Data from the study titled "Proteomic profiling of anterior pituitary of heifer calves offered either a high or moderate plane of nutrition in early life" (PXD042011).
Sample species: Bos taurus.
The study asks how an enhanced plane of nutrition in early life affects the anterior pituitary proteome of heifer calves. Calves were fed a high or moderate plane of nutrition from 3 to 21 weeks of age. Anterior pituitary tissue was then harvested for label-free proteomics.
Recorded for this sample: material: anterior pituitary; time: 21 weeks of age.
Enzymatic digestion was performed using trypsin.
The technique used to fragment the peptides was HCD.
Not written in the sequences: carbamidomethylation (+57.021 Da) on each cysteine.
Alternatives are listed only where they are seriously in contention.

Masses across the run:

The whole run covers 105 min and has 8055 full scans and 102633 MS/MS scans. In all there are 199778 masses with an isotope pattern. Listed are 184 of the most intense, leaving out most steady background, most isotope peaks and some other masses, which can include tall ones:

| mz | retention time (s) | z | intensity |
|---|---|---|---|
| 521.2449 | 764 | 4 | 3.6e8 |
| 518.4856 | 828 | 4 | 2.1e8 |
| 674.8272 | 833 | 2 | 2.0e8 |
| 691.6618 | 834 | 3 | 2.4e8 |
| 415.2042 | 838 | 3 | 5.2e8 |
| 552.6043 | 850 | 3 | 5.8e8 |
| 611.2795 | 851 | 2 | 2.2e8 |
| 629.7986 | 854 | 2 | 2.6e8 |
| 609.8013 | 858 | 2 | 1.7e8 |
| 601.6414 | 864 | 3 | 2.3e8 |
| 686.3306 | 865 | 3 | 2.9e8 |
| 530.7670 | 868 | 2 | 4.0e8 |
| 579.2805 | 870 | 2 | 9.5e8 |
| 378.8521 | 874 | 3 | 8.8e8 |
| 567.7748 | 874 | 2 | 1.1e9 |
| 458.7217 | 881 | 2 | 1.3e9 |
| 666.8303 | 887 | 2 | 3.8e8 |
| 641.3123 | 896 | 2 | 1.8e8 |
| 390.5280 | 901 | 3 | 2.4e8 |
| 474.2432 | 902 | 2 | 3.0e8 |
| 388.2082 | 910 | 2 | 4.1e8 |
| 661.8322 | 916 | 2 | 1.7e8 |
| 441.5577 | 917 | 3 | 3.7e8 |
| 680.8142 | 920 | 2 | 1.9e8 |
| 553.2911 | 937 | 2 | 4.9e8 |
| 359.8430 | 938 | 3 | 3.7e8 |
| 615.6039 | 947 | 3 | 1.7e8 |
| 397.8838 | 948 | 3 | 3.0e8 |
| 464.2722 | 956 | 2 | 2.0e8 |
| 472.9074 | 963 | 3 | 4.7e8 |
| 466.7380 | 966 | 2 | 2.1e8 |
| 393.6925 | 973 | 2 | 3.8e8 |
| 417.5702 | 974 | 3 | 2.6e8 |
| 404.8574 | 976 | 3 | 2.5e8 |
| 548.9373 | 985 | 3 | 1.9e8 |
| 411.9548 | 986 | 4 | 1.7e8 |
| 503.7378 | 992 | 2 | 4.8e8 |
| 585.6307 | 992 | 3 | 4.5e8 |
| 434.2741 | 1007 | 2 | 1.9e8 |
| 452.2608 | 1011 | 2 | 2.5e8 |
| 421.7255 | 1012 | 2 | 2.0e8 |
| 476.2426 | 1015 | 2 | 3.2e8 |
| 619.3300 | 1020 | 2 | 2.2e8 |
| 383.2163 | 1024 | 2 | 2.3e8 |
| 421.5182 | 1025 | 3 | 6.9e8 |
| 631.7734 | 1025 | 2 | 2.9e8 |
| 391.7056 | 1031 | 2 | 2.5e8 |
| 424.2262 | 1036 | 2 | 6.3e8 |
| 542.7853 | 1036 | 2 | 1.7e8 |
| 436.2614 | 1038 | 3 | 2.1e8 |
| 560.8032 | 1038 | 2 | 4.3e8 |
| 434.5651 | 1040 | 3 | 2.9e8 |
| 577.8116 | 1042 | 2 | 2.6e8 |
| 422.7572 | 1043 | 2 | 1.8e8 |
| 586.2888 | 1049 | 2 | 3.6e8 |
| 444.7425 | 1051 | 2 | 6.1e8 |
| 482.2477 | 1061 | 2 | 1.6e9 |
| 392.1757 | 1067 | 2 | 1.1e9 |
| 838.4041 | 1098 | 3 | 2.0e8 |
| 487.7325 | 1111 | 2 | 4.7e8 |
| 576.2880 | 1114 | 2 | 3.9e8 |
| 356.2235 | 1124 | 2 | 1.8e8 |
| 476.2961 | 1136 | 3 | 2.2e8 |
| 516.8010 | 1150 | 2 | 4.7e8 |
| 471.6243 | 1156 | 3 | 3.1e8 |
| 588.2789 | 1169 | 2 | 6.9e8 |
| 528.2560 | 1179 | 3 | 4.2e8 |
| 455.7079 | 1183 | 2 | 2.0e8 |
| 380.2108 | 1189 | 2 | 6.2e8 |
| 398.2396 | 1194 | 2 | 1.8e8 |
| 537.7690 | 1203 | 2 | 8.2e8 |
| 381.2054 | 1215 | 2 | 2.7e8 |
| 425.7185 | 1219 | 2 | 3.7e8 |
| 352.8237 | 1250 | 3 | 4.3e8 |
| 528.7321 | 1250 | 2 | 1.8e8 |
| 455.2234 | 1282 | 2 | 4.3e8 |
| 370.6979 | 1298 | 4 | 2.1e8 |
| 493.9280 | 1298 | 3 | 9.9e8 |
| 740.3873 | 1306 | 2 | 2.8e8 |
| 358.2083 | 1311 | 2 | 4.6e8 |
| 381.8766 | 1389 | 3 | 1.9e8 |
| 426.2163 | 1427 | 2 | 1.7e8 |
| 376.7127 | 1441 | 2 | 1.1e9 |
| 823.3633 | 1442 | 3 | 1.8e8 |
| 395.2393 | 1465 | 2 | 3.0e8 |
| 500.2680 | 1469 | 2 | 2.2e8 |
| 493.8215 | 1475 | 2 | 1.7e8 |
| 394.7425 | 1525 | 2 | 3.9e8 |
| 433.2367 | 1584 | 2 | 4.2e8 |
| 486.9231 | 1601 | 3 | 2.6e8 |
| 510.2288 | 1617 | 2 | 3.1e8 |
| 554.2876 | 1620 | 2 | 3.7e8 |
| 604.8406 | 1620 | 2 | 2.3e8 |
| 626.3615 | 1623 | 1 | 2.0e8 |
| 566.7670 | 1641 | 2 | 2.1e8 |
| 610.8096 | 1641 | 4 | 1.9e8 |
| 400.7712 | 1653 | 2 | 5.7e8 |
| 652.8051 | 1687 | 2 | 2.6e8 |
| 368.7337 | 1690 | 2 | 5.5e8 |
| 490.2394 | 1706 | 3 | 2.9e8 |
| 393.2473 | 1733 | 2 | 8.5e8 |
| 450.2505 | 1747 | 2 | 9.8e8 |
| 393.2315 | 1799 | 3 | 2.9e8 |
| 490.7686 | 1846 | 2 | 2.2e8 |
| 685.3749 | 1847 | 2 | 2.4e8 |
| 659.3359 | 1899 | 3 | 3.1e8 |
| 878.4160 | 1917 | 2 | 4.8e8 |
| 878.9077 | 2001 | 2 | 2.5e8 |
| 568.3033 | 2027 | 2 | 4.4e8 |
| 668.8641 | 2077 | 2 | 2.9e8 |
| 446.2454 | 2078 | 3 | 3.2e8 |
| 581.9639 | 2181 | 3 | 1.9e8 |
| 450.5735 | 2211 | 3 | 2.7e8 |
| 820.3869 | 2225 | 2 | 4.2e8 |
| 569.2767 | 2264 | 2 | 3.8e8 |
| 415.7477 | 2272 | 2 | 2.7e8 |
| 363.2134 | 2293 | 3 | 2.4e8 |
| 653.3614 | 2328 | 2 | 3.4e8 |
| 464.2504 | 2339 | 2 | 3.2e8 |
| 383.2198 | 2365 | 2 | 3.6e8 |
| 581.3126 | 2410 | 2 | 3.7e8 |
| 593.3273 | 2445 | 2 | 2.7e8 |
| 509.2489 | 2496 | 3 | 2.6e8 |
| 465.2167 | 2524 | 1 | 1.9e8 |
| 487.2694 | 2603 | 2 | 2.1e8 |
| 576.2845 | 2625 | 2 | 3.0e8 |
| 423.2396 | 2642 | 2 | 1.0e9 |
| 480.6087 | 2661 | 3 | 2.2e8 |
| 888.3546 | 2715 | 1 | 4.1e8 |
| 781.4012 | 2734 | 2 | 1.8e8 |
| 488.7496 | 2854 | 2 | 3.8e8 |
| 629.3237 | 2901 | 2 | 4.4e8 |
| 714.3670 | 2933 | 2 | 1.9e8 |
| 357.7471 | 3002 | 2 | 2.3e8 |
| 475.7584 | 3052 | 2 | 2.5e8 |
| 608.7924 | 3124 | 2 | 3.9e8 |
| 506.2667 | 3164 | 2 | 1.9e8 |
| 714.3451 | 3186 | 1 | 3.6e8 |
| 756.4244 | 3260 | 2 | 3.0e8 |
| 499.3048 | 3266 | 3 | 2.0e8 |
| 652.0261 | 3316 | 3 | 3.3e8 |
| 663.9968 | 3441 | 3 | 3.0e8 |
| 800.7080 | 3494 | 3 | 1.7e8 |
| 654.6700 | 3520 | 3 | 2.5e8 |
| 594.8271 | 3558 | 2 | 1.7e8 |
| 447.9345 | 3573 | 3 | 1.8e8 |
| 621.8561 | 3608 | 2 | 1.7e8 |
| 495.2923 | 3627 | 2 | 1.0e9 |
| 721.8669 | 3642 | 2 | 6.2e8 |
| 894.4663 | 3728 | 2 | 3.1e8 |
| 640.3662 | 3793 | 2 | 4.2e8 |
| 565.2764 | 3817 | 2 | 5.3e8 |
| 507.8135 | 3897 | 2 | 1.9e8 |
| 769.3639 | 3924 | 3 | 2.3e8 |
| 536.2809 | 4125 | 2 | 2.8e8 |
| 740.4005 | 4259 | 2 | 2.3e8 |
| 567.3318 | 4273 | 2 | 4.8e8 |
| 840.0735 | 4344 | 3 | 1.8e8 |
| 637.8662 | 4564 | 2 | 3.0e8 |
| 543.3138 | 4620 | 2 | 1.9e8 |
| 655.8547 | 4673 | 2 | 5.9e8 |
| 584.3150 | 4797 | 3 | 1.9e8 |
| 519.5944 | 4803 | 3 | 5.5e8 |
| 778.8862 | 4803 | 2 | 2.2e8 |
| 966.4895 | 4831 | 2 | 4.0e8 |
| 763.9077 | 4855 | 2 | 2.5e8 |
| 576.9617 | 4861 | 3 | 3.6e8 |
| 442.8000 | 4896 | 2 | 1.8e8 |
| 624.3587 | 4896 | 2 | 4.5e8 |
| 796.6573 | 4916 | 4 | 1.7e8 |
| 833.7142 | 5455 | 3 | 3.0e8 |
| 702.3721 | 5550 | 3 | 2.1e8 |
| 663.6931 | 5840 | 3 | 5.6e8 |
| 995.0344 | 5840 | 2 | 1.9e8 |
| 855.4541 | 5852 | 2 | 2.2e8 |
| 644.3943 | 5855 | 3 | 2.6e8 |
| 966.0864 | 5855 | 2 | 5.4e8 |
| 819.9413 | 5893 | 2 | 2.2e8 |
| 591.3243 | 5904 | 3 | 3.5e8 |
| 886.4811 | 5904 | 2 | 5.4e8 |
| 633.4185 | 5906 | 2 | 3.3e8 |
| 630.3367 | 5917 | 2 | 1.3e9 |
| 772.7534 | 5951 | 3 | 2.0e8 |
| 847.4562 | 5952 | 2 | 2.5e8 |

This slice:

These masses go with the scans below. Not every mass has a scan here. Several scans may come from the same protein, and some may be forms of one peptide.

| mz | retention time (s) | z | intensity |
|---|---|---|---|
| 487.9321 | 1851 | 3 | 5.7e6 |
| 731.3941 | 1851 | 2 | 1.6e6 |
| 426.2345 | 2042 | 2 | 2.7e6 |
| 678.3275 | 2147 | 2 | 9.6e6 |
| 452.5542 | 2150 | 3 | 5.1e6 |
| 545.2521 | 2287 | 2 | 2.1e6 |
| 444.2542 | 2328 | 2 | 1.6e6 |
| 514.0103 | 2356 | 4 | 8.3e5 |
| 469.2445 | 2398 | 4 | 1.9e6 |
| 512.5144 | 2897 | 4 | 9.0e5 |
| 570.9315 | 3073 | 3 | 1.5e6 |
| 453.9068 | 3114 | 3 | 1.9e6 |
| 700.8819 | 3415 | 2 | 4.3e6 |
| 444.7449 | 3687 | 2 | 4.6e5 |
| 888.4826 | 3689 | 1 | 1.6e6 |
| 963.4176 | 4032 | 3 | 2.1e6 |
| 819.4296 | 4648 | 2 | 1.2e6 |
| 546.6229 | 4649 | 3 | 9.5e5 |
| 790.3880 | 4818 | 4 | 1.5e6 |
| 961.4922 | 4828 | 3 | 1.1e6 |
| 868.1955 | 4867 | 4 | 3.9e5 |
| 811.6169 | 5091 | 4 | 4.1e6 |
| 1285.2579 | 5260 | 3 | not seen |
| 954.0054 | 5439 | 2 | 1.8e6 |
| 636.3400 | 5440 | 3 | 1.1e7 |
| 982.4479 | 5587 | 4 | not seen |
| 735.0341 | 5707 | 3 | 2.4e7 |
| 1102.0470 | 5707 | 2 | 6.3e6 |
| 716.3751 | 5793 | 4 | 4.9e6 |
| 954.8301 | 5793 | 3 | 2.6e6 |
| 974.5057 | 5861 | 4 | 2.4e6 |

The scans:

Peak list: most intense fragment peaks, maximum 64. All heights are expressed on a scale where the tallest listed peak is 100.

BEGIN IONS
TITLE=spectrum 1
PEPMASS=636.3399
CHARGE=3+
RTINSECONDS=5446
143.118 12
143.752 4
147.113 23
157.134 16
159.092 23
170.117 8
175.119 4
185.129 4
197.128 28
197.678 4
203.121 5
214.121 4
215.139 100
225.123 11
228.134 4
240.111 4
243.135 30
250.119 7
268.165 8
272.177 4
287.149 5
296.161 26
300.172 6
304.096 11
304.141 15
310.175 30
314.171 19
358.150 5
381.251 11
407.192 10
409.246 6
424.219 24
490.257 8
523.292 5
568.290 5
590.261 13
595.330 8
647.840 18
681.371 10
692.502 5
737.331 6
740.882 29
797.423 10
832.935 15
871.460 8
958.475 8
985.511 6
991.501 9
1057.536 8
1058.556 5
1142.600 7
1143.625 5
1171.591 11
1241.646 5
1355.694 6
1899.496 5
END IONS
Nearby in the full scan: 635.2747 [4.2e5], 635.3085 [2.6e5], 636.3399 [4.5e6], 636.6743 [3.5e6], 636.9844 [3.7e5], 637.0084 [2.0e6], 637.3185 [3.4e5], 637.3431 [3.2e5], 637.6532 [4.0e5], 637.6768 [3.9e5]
Call: EIALWFRPEELVNYK
Confidence: confident
Assigned peaks: 147.113 y1; 157.134 internal IA-CO; 159.092 imm W; 185.129 internal IA; 215.139 a2; 225.123 b2-H2O; 243.135 b2; 272.177 internal LW-CO; 296.161 b3-H2O; 300.172 internal LW; 310.175 y2; 314.171 b3; 407.192 y3-NH3; 409.246 b4-H2O; 424.219 y3; 490.257 internal WFR; 523.292 y4; 595.330 b5-H2O; 647.840 y10++; 740.882 y11++; 797.423 y12++; 832.935 y13++; 991.501 y8; 1142.600 b9

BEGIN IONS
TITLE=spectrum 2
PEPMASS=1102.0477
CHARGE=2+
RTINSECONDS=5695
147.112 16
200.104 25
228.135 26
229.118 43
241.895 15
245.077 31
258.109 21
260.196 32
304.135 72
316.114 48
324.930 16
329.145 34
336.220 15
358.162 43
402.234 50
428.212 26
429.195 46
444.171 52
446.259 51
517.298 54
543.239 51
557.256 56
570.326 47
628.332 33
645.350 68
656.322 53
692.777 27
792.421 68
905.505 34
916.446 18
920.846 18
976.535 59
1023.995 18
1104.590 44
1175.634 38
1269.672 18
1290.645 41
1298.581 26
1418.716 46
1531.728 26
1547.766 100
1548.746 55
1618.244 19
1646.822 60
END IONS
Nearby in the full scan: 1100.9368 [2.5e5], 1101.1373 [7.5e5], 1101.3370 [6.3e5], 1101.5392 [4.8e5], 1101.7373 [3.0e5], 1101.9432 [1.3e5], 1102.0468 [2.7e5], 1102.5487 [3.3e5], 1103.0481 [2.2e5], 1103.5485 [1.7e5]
Call: IDEAQVEQDAQALFQAGELK
Confidence: confident
Assigned peaks: 147.112 y1; 200.104 internal AQ; 228.135 internal QV; 229.118 b2; 245.077 internal DE; 258.109 internal EQ; 260.196 y2; 316.114 internal DEA; 329.145 internal EAQ; 358.162 b3; 428.212 internal EAQV; 429.195 b4; 444.171 internal DEAQ; 446.259 y4; 517.298 y5; 557.256 b5; 628.332 y6-NH3; 645.350 y6; 656.322 b6; 792.421 y7; 905.505 y8; 976.535 y9; 1104.590 y10; 1175.634 y11; 1290.645 y12; 1298.581 b12; 1418.716 y13; 1547.766 y14; 1646.822 y15

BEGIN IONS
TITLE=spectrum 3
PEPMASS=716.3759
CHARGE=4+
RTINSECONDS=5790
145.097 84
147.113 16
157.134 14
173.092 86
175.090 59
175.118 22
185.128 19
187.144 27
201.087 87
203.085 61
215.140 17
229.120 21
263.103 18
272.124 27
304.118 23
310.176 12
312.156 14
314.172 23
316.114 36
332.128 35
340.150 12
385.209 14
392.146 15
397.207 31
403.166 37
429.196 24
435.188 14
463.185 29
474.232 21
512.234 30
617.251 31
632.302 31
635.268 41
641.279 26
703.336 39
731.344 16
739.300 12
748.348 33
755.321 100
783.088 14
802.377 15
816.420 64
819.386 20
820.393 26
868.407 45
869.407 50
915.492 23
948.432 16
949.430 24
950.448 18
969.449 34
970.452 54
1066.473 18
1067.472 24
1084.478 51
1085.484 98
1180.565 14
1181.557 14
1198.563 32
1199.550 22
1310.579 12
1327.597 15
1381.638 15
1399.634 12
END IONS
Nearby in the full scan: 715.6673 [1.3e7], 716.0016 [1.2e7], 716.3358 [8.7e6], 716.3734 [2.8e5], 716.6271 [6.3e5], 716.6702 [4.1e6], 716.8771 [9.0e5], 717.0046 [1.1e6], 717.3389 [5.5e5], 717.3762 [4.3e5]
Call: MAEAIAQGLIQAGKVEAEHVLASAPSDR
Confidence: fairly confident
Assigned peaks: 175.090 a2; 175.118 y1; 203.085 b2; 272.124 internal AEA; 314.172 internal EAI; 332.128 b3; 385.209 internal AEAI; 403.166 b4; 429.196 internal VEAE; 474.232 y4; 632.302 y6; 703.336 y7; 783.088 y23+++; 816.420 y8; 915.492 y9

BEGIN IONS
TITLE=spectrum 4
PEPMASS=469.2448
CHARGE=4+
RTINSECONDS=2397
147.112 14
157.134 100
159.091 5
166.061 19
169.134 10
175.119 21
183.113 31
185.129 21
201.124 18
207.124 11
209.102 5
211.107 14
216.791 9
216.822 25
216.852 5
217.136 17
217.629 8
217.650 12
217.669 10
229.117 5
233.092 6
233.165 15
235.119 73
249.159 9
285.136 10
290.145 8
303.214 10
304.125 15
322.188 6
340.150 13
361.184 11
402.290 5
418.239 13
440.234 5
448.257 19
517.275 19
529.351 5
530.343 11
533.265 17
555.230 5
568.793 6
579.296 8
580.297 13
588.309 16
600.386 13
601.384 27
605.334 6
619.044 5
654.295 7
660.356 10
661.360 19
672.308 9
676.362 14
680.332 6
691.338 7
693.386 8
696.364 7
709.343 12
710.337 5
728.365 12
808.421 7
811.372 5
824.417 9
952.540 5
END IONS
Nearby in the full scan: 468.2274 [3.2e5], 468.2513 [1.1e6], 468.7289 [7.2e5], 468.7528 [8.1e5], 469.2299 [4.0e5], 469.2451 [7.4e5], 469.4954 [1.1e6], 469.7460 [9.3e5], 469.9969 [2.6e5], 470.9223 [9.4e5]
Call: AIPHFTAAADAFKDDRK
Confidence: confident
Assigned peaks: 147.112 y1; 157.134 a2; 185.129 b2; 303.214 y2; 418.239 y3; 440.234 y7++; 533.265 y4; 568.793 y10++; 661.360 y5; 728.365 y13++; 808.421 y6

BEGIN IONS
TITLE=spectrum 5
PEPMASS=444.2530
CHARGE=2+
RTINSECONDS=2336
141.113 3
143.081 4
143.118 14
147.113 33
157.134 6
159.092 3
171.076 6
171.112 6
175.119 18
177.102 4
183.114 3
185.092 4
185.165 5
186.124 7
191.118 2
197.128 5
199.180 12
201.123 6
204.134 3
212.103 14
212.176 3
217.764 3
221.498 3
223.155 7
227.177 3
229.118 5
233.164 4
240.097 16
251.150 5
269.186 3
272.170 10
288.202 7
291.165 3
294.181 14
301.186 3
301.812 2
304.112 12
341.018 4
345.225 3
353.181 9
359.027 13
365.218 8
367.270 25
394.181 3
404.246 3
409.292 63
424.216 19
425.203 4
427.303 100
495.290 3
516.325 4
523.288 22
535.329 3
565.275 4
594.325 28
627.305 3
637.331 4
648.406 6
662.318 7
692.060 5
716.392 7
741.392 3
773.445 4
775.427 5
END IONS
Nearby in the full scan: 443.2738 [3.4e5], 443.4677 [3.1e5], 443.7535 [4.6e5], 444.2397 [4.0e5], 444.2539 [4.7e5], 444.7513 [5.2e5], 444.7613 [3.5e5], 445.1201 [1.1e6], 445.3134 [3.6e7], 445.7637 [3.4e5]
Call: QE(-h2o)IAVAFK
Confidence: fairly confident
Assigned peaks: 147.113 y1; 212.103 a2; 240.097 b2; 294.181 y2; 353.181 b3; 365.218 y3; 424.216 b4; 495.290 a5; 523.288 b5; 594.325 b6; 648.406 y6; 741.392 b7

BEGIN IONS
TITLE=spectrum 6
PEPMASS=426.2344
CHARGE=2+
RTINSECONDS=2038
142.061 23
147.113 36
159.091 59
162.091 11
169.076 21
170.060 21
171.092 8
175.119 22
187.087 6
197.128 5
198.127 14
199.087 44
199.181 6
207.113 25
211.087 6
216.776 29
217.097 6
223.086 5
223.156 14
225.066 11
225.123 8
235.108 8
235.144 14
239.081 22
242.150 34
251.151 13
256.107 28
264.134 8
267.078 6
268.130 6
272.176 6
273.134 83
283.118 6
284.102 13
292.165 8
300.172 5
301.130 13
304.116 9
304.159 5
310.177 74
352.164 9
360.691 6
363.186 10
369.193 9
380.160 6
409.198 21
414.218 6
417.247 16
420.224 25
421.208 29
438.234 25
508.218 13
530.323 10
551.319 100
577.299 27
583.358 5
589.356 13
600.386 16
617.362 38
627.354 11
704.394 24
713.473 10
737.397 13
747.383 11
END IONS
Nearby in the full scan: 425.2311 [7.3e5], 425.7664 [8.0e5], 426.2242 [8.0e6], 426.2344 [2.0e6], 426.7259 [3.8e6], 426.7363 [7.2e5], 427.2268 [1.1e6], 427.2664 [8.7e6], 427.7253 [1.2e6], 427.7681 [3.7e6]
Call: FSSLIER
Confidence: fairly confident
Assigned peaks: 175.119 y1; 207.113 a2; 217.097 b2-H2O; 235.108 b2; 304.159 y2; 417.247 y3; 617.362 y5; 704.394 y6

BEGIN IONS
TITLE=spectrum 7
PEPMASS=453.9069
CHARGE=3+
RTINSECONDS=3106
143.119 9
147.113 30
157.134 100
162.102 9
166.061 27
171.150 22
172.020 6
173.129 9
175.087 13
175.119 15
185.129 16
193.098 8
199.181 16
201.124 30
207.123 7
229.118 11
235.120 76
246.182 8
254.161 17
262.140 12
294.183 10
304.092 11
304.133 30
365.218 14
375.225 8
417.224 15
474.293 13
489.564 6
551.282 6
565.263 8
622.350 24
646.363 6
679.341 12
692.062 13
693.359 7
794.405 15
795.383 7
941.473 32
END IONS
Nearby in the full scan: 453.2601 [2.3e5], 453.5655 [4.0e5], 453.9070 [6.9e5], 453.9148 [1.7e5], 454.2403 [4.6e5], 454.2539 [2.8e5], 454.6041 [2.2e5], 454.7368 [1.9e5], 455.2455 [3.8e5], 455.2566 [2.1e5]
Call: AIPHFTAAADAFK
Confidence: confident
Assigned peaks: 147.113 y1; 157.134 a2; 185.129 b2; 294.183 y2; 365.218 y3; 551.282 y5; 693.359 y7; 794.405 y8; 941.473 y9

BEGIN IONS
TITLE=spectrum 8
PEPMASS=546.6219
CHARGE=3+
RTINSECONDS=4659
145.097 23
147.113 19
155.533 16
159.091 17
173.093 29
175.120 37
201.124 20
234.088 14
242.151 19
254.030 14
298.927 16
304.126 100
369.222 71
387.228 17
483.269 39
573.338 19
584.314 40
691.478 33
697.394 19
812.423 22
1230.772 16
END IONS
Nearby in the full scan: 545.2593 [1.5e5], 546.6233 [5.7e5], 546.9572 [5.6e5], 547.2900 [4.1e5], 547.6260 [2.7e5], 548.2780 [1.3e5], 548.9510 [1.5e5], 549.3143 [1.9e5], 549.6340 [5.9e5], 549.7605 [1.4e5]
Call: TALTYYLDITNPPR
Confidence: confident
Assigned peaks: 145.097 a2; 173.093 b2; 175.120 y1; 369.222 y3; 387.228 b4; 483.269 y4; 584.314 y5; 697.394 y6; 812.423 y7

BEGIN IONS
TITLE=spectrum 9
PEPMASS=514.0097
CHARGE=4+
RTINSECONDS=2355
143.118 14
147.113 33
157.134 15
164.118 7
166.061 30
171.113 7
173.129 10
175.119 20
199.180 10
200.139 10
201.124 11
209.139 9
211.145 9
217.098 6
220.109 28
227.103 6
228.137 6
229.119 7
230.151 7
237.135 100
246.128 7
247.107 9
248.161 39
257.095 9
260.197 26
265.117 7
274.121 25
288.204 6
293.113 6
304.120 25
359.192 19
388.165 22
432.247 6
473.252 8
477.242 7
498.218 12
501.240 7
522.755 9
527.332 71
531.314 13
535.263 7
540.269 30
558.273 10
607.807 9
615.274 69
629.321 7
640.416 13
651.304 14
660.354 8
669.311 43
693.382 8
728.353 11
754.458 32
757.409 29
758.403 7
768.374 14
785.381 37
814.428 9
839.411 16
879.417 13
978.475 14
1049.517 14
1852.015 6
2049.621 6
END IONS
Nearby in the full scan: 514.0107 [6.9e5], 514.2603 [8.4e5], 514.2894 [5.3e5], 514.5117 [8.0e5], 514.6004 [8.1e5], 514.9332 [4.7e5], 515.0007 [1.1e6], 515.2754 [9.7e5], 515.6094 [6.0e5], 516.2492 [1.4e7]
Call: VHPNSVHICAVAVEYETK
Confidence: confident
Assigned peaks: 147.113 y1; 209.139 a2; 230.151 y2-H2O; 237.135 b2; 248.161 y2; 359.192 y3-H2O; 522.755 b9++; 535.263 b5; 540.269 y4; 558.273 b10++; 607.807 b11++; 651.304 y5-H2O; 669.311 y5; 768.374 y6; 839.411 y7
Likely also present: REVDDLGPEVGDIK/3 at m/z 514.60, with 260.197 y2; 432.247 y4; 531.314 y5; 615.274 b5; 660.354 y6; 757.409 y7; 785.381 b7; 814.428 y8

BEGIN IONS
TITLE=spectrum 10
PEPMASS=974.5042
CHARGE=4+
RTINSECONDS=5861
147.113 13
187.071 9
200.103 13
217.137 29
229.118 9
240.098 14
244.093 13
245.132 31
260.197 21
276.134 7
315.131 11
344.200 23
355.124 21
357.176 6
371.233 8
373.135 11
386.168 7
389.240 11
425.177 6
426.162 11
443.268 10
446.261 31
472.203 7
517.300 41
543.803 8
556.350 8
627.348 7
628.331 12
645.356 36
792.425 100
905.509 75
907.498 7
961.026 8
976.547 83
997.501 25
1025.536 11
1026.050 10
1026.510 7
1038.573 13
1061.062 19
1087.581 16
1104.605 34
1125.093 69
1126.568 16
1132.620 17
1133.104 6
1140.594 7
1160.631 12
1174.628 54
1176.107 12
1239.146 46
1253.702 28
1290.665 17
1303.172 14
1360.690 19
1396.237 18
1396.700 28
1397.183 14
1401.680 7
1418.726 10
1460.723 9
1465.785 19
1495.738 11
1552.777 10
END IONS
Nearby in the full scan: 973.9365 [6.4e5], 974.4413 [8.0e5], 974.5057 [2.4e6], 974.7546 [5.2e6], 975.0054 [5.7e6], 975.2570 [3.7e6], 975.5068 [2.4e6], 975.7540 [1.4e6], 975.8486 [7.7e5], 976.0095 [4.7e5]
Relative to scan 2, this peptide measures about 1691.91 Da heavier. The peaks in common include scan 2's y5, y6, y7, y8, y9, y10, y12 and y13.
Call: MLVVLLQANRDPDARIDEAQVEQDAQALFQAGELK
Confidence: confident
Assigned peaks: 147.113 y1; 187.071 internal DA; 200.103 internal QA; 217.137 a2; 229.118 internal ID; 244.093 internal QD; 245.132 b2; 260.197 y2; 276.134 internal FQ; 315.131 internal QDA; 344.200 b3; 355.124 internal EQD-H2O; 357.176 internal QVE; 371.233 y3-H2O; 373.135 internal EQD; 386.168 internal DAQA; 389.240 y3; 443.268 b4; 446.261 y4; 472.203 internal VEQD; 517.300 y5; 543.803 y10-H2O++; 556.350 b5; 628.331 y6-NH3; 645.356 y6; 792.425 y7; 905.509 y8; 961.026 b17++; 976.547 y9; 997.501 b27+++; 1025.536 b18++; 1061.062 b19++; 1087.581 y10-NH3; 1104.605 y10; 1125.093 b20++; 1174.628 b21++; 1239.146 b22++; 1253.702 b11; 1290.665 y12; 1303.172 b23++; 1360.690 b24++; 1418.726 y13; 1465.785 b13

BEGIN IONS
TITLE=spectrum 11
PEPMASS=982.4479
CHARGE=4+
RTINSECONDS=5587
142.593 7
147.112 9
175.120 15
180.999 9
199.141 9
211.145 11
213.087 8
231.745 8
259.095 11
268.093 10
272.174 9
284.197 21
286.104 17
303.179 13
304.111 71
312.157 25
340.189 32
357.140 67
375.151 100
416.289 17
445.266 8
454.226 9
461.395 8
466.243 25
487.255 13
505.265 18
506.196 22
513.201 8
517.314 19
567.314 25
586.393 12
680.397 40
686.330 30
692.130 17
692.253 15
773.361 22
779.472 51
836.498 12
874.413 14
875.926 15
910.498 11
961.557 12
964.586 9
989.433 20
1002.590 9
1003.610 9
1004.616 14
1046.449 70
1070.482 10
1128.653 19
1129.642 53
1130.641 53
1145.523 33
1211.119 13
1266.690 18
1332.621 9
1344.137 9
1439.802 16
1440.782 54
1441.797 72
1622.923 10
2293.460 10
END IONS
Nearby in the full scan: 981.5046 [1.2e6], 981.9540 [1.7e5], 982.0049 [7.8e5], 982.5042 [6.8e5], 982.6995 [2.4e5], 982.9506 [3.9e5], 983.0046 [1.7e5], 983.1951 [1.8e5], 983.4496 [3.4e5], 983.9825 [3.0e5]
Call: TPEELRAIEQVYEEEYGSSLEDDVVGDTSGYYQR
Confidence: fairly confident
Assigned peaks: 175.120 y1; 303.179 y2; 466.243 y3; 686.330 y5; 773.361 y6; 874.413 y7; 910.498 b8; 989.433 y8; 1046.449 y9; 1145.523 y10; 1266.690 b11

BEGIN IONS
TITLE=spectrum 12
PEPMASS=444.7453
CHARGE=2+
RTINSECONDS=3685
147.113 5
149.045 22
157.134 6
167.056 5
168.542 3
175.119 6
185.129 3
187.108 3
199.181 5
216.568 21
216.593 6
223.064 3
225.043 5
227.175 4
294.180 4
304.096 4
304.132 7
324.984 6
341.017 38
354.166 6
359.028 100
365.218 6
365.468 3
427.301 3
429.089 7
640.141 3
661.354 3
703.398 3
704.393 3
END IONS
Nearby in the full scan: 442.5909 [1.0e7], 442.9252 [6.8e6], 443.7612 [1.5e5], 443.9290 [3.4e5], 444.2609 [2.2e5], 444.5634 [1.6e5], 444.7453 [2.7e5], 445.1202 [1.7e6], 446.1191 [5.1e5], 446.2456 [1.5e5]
Against scan 5, the neutral mass is about 0.98 Da heavier. The peaks in common include scan 5's y1, y2 and y3. Moved by the same mass: scan 5's b3 to 354.166.
Call: (pyro)-QEIAVAFK
Confidence: fairly confident
Assigned peaks: 147.113 y1; 294.180 y2; 354.166 b3; 365.218 y3

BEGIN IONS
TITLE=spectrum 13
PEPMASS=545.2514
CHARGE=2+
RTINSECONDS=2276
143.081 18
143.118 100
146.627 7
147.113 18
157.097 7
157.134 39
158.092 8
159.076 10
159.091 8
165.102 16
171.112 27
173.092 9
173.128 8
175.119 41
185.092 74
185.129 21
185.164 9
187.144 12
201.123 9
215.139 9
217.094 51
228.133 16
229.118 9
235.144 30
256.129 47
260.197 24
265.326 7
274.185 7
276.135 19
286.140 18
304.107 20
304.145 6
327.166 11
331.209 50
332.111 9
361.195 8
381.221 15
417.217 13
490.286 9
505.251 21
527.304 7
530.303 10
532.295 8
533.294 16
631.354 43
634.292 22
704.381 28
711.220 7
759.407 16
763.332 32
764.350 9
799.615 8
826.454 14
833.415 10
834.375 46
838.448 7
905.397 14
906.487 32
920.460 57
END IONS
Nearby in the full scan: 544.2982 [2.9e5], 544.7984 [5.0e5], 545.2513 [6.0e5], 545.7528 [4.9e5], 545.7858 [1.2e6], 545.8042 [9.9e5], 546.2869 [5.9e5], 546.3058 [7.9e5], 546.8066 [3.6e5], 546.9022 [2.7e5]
Call: (ac)-AAAAEESGWR
Confidence: confident
Assigned peaks: 157.097 a2; 158.092 y1-NH3; 159.091 imm W; 175.119 y1; 185.092 b2; 228.133 a3; 256.129 b3; 327.166 b4; 361.195 y2; 505.251 y4; 634.292 y5; 763.332 y6; 834.375 y7
Likely also present: AIFQTIQNR/2 at m/z 545.80, with 185.129 b2; 417.217 y3; 530.303 y4; 631.354 y5; 759.407 y6

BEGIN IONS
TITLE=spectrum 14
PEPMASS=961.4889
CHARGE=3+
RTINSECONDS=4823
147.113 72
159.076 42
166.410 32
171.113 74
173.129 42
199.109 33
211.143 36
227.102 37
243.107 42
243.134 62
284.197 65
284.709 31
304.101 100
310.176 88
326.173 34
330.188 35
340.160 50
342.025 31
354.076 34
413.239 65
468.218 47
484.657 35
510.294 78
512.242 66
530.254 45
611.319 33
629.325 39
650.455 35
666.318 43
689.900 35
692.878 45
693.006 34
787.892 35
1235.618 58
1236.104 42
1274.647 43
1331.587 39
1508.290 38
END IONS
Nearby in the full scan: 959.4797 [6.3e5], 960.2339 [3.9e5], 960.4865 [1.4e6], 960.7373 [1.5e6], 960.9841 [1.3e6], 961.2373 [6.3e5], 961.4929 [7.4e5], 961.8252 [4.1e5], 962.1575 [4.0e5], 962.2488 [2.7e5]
Call: LGIEPSTDHYYQVSDIRDALVTVYK
Confidence: fairly confident
Assigned peaks: 147.113 y1; 171.113 b2; 284.197 b3; 310.176 y2; 413.239 b4; 510.294 b5; 1235.618 y21++

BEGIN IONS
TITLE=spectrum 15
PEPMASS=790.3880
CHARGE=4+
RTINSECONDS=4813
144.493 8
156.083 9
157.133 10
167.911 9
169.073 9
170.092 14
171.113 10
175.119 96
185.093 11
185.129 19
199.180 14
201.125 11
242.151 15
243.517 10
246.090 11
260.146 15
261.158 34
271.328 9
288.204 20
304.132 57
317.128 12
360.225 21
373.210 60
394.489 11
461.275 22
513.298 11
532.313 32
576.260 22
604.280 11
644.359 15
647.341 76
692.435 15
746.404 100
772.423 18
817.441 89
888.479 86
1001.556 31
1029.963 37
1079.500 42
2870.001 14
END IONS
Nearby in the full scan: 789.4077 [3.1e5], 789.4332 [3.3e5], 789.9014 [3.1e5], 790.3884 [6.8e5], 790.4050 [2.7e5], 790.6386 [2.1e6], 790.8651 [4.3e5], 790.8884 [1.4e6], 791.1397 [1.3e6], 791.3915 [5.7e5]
Call: MKPEFESAAEVLHGEGDSSGVLAAVDATVNK
Confidence: fairly confident
Assigned peaks: 157.133 internal LA-CO; 171.113 internal AV; 185.129 internal LA; 201.125 internal TV; 242.151 internal AAV; 260.146 b2; 261.158 y2; 360.225 y3; 461.275 y4; 532.313 y5; 647.341 y6; 746.404 y7; 817.441 y8; 888.479 y9; 1001.556 y10; 1029.963 b20++; 1079.500 b21++

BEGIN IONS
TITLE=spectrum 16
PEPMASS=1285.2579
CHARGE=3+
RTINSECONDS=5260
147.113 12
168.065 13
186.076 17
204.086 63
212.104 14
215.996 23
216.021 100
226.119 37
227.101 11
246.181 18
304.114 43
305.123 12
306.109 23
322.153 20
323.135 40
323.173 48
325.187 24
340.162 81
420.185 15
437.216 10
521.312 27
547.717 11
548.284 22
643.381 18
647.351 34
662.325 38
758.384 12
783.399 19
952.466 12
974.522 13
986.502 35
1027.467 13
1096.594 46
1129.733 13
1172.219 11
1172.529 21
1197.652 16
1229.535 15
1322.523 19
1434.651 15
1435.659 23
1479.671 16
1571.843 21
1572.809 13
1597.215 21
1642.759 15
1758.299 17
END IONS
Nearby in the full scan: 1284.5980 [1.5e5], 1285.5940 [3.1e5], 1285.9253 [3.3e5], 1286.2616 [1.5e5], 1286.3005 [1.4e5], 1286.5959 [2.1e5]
Call: NPQPPQPQVPETPWADEGGSVYHLSDEDFDQFVK
Confidence: fairly confident
Assigned peaks: 147.113 y1; 212.104 b2; 246.181 y2; 322.153 b3-H2O; 323.135 b3-NH3; 323.173 internal PQP; 325.187 internal PQV; 340.162 b3; 420.185 b4-NH3; 437.216 b4; 521.312 y4; 548.284 internal PQPPQ; 647.351 internal PPQPQV; 662.325 b6; 783.399 y6; 986.502 b9; 1027.467 y8; 1229.535 y10; 1434.651 y25++; 1479.671 y12; 1642.759 y13

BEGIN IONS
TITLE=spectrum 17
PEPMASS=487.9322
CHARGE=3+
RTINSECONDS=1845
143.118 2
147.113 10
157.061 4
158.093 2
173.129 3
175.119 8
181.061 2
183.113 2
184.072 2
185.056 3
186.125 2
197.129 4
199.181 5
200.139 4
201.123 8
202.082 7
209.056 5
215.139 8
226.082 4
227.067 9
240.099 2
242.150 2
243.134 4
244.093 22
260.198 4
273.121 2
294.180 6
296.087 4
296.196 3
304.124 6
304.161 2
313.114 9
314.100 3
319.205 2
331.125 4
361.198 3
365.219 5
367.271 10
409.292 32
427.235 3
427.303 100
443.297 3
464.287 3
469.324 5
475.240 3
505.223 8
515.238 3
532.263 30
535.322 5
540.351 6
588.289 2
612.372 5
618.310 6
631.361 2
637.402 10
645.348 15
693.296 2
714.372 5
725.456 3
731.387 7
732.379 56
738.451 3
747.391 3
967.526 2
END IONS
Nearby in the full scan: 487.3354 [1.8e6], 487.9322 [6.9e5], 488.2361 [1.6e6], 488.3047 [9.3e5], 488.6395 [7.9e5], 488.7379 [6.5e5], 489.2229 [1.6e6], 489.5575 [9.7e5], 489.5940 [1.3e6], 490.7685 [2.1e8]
Relative to scan 12, this peptide measures about 573.30 Da heavier. The peaks in common include that scan's y1, y2 and y3.
Call: SNAQRQEIAVAFK
Confidence: fairly confident
Assigned peaks: 147.113 y1; 183.113 y3++; 184.072 b2-H2O; 185.056 b2-NH3; 202.082 b2; 273.121 b3; 294.180 y2; 365.219 y3; 464.287 y4; 535.322 y5
Likely also present: DQSLGNWR/2 at m/z 488.24, with 175.119 y1; 244.093 b2; 331.125 b3; 361.198 y2; 475.240 y3; 532.263 y4; 645.348 y5; 732.379 y6

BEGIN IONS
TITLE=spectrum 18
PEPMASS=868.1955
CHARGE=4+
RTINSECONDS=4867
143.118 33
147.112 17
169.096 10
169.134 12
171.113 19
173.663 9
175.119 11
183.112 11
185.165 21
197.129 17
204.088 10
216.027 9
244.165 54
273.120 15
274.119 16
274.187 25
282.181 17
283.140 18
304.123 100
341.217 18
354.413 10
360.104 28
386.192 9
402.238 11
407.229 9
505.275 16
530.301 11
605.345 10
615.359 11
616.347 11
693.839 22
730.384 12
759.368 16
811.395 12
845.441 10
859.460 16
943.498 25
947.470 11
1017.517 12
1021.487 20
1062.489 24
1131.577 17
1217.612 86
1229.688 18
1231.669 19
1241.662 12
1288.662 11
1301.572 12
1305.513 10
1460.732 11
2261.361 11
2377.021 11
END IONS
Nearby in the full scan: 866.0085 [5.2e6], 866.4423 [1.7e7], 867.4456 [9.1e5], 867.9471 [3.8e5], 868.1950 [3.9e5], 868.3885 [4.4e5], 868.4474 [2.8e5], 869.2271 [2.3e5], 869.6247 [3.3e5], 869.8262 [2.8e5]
Call: VIQAQTAFSANPANPAILSEASAPVSQDGNLYPK
Confidence: fairly confident
Assigned peaks: 147.112 y1; 185.165 a2; 244.165 y2; 273.120 internal SAN; 282.181 internal PAI; 283.140 internal ANP; 341.217 b3; 407.229 y3; 859.460 b8; 1017.517 b10; 1021.487 y9; 1131.577 b11; 1217.612 y11; 1288.662 y12

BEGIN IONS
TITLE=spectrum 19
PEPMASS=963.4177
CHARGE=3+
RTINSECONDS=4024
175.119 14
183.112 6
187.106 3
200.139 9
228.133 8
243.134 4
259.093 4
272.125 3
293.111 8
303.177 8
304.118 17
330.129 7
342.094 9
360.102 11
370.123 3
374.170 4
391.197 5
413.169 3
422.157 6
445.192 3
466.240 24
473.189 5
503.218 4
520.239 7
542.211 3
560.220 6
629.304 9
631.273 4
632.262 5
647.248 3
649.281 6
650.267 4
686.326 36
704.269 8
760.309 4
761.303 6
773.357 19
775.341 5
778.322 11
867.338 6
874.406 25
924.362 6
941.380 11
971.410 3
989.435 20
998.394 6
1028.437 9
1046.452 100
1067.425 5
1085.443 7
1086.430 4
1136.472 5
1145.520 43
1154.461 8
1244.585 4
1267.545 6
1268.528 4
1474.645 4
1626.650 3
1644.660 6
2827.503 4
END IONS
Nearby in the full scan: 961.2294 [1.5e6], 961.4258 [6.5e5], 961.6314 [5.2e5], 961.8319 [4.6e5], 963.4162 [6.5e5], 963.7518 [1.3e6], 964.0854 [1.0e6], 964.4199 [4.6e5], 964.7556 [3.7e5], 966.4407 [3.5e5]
Compared with scan 11, the neutral mass is about 1038.53 Da lighter. The peaks in common include that scan's y2, y3, y5, y6, y7, y8, y9 and y10.
Call: QVYEEEYGSSLEDDVVGDTSGYYQR
Confidence: confident
Assigned peaks: 175.119 y1; 200.139 a2; 228.133 b2; 243.134 internal LE; 259.093 internal EE; 272.125 internal VGD; 293.111 internal YE; 303.177 y2; 330.129 internal DDV; 342.094 internal EDD-H2O; 360.102 internal EDD; 374.170 b3-NH3; 391.197 b3; 422.157 internal YEE; 445.192 internal SLED; 466.240 y3; 473.189 internal LEDD; 503.218 b4-NH3; 520.239 b4; 629.304 y4; 631.273 b5-H2O; 632.262 b5-NH3; 649.281 b5; 686.326 y5; 760.309 b6-H2O; 761.303 b6-NH3; 773.357 y6; 778.322 b6; 874.406 y7; 924.362 b7-NH3; 941.380 b7; 971.410 y8-H2O; 989.435 y8; 1028.437 y9-H2O; 1046.452 y9; 1067.425 b9-H2O; 1085.443 b9; 1145.520 y10; 1154.461 b10-H2O; 1244.585 y11; 1267.545 b11-H2O; 1268.528 b11-NH3; 1474.645 y13; 1626.650 b14-H2O; 1644.660 b14

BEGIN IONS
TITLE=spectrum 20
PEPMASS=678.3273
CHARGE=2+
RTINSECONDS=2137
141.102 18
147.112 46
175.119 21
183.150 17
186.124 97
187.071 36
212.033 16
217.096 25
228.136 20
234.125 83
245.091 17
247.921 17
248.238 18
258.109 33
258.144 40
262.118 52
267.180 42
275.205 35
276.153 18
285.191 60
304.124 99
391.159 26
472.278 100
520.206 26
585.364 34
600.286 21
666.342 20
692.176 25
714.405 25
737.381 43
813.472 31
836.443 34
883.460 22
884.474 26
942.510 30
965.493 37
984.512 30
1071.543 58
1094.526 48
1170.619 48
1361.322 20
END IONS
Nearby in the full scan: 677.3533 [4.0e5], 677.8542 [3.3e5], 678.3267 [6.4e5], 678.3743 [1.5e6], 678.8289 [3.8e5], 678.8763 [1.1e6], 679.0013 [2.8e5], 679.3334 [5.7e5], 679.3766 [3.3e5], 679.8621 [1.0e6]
Call: NFEEVAFDEKK
Confidence: confident
Assigned peaks: 147.112 y1; 234.125 a2; 245.091 b2-NH3; 262.118 b2; 275.205 y2; 391.159 b3; 520.206 b4; 666.342 y5; 737.381 y6; 836.443 y7; 965.493 y8; 1094.526 y9

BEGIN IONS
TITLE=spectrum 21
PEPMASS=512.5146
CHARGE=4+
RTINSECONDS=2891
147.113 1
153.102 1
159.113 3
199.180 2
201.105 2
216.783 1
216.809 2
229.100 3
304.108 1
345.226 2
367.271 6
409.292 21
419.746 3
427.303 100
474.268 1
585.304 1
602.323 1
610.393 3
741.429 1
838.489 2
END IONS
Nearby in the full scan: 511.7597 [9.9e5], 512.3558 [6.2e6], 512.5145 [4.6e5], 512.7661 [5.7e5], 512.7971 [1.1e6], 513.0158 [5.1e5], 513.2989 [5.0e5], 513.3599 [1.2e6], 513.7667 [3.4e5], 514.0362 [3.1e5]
Call: LIMVHHWPATVCQEVAR
Confidence: tentative
Assigned peaks: 199.180 a2; 345.226 y3; 474.268 y4; 585.304 y5-NH3; 602.323 y5

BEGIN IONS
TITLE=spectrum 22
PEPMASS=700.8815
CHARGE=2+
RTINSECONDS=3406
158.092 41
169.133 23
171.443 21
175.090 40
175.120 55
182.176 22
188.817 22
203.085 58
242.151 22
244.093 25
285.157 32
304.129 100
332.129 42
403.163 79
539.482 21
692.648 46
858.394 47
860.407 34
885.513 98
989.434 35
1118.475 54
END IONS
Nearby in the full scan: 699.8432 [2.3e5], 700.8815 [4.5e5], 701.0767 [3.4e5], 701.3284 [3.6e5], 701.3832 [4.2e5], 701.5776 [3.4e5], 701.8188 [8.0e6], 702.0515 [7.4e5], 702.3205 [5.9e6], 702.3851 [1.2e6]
Against scan 3, this peptide measures about 1461.73 Da lighter. The peaks in common include scan 3's b2, b3 and b4.
Call: MAEAIAQGLIQAGK
Confidence: fairly confident
Assigned peaks: 175.090 a2; 203.085 b2; 242.151 internal IQ; 304.129 a3; 332.129 b3; 403.163 b4; 885.513 y9

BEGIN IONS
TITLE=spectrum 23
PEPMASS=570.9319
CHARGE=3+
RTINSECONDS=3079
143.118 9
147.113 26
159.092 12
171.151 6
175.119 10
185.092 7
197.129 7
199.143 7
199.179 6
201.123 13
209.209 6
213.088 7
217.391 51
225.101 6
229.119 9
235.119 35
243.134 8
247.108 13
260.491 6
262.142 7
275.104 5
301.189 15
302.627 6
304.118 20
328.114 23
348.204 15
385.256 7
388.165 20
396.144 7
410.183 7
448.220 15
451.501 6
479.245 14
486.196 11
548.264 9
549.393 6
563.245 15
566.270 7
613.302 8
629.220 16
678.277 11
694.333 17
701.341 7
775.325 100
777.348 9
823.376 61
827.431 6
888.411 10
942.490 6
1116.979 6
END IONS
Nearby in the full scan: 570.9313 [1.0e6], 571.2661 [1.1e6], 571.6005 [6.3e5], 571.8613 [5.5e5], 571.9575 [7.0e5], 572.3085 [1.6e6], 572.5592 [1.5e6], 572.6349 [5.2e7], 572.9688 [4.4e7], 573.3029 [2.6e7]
Call: PHLMSQELPDDWDK
Confidence: confident
Assigned peaks: 147.113 y1; 159.092 imm W; 185.092 internal PD-CO; 213.088 internal PD; 235.119 b2; 243.134 internal EL; 262.142 y2; 328.114 internal PDD; 348.204 b3; 388.165 y6++; 448.220 y3; 479.245 b4; 548.264 b5-H2O; 563.245 y4; 566.270 b5; 629.220 internal PDDWD; 678.277 y5; 694.333 b6; 775.325 y6; 823.376 b7; 888.411 y7

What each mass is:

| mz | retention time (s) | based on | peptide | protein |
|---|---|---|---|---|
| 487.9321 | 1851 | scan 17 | SNAQRQEIAVAFK | ANXA5 |
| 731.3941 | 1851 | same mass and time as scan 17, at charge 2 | SNAQRQEIAVAFK | ANXA5 |
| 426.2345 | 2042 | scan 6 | FSSLIER | PDIA5 |
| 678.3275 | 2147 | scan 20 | NFEEVAFDEKK | P4HB |
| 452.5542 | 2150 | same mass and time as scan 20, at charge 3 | NFEEVAFDEKK | P4HB |
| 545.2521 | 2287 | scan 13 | (ac)-AAAAEESGWR | PYCR3 |
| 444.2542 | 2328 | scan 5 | QE(-h2o)IAVAFK | ANXA5 |
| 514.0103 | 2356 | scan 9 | VHPNSVHICAVAVEYETK | POR |
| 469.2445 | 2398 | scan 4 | AIPHFTAAADAFKDDRK | PDIA5 |
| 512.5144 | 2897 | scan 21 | LIMVHHWPATVCQEVAR (uncertain) | RNASET2, if the peptide is right |
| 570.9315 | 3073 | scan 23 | PHLMSQELPDDWDK | P4HB |
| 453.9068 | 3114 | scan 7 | AIPHFTAAADAFK | PDIA5 |
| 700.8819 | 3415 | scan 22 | MAEAIAQGLIQAGK | PYCR3 |
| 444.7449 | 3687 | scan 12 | (pyro)-QEIAVAFK | ANXA5 |
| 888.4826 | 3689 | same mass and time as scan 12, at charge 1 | (pyro)-QEIAVAFK | ANXA5 |
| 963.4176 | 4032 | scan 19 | QVYEEEYGSSLEDDVVGDTSGYYQR | ANXA5 |
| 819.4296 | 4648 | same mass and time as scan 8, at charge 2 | TALTYYLDITNPPR | POR |
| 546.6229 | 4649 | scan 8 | TALTYYLDITNPPR | POR |
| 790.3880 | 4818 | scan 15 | MKPEFESAAEVLHGEGDSSGVLAAVDATVNK | PDIA5 |
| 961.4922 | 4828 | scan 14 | LGIEPSTDHYYQVSDIRDALVTVYK | RNASET2 |
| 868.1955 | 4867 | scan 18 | VIQAQTAFSANPANPAILSEASAPVSQDGNLYPK | SDCBP |
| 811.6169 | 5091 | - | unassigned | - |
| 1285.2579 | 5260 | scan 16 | NPQPPQPQVPETPWADEGGSVYHLSDEDFDQFVK | PDIA5 |
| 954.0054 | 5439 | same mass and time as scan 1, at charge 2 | EIALWFRPEELVNYK | NME1-2 |
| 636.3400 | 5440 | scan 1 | EIALWFRPEELVNYK | NME1-2 |
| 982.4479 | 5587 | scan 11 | TPEELRAIEQVYEEEYGSSLEDDVVGDTSGYYQR | ANXA5 |
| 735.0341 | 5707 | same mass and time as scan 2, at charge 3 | IDEAQVEQDAQALFQAGELK | ANXA5 |
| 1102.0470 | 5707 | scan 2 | IDEAQVEQDAQALFQAGELK | ANXA5 |
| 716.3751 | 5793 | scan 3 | MAEAIAQGLIQAGKVEAEHVLASAPSDR | PYCR3 |
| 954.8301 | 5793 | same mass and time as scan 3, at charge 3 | MAEAIAQGLIQAGKVEAEHVLASAPSDR | PYCR3 |
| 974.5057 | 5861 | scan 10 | MLVVLLQANRDPDARIDEAQVEQDAQALFQAGELK | ANXA5 |

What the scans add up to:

- Scans 2, 5, 10, 11, 12, 17 and 19: 6 peptides of Annexin A5 (ANXA5, P81287). These scans cover residues 46-58 and 118-186 of its 321 residues.
- Scans 3, 13 and 22: 3 peptides of Pyrroline-5-carboxylate reductase 3 (PYCR3, Q58D08). These scans cover residues 2-11 and 21-48 of its 308 residues.
- Scans 4, 6, 7, 15 and 16: 5 peptides of Protein disulfide-isomerase A5 (PDIA5, Q2KIL5). These scans cover residues 28-34, 260-293, 313-343 and 434-450 of its 521 residues.
- Scans 8 and 9: 2 peptides of NADPH--cytochrome P450 reductase (POR, Q3SYT8). These scans cover residues 369-382 and 464-481 of its 678 residues.
- Scans 20 and 23: 2 peptides of Protein disulfide-isomerase (P4HB, P05307). These scans cover residues 355-368 and 378-388 of its 510 residues.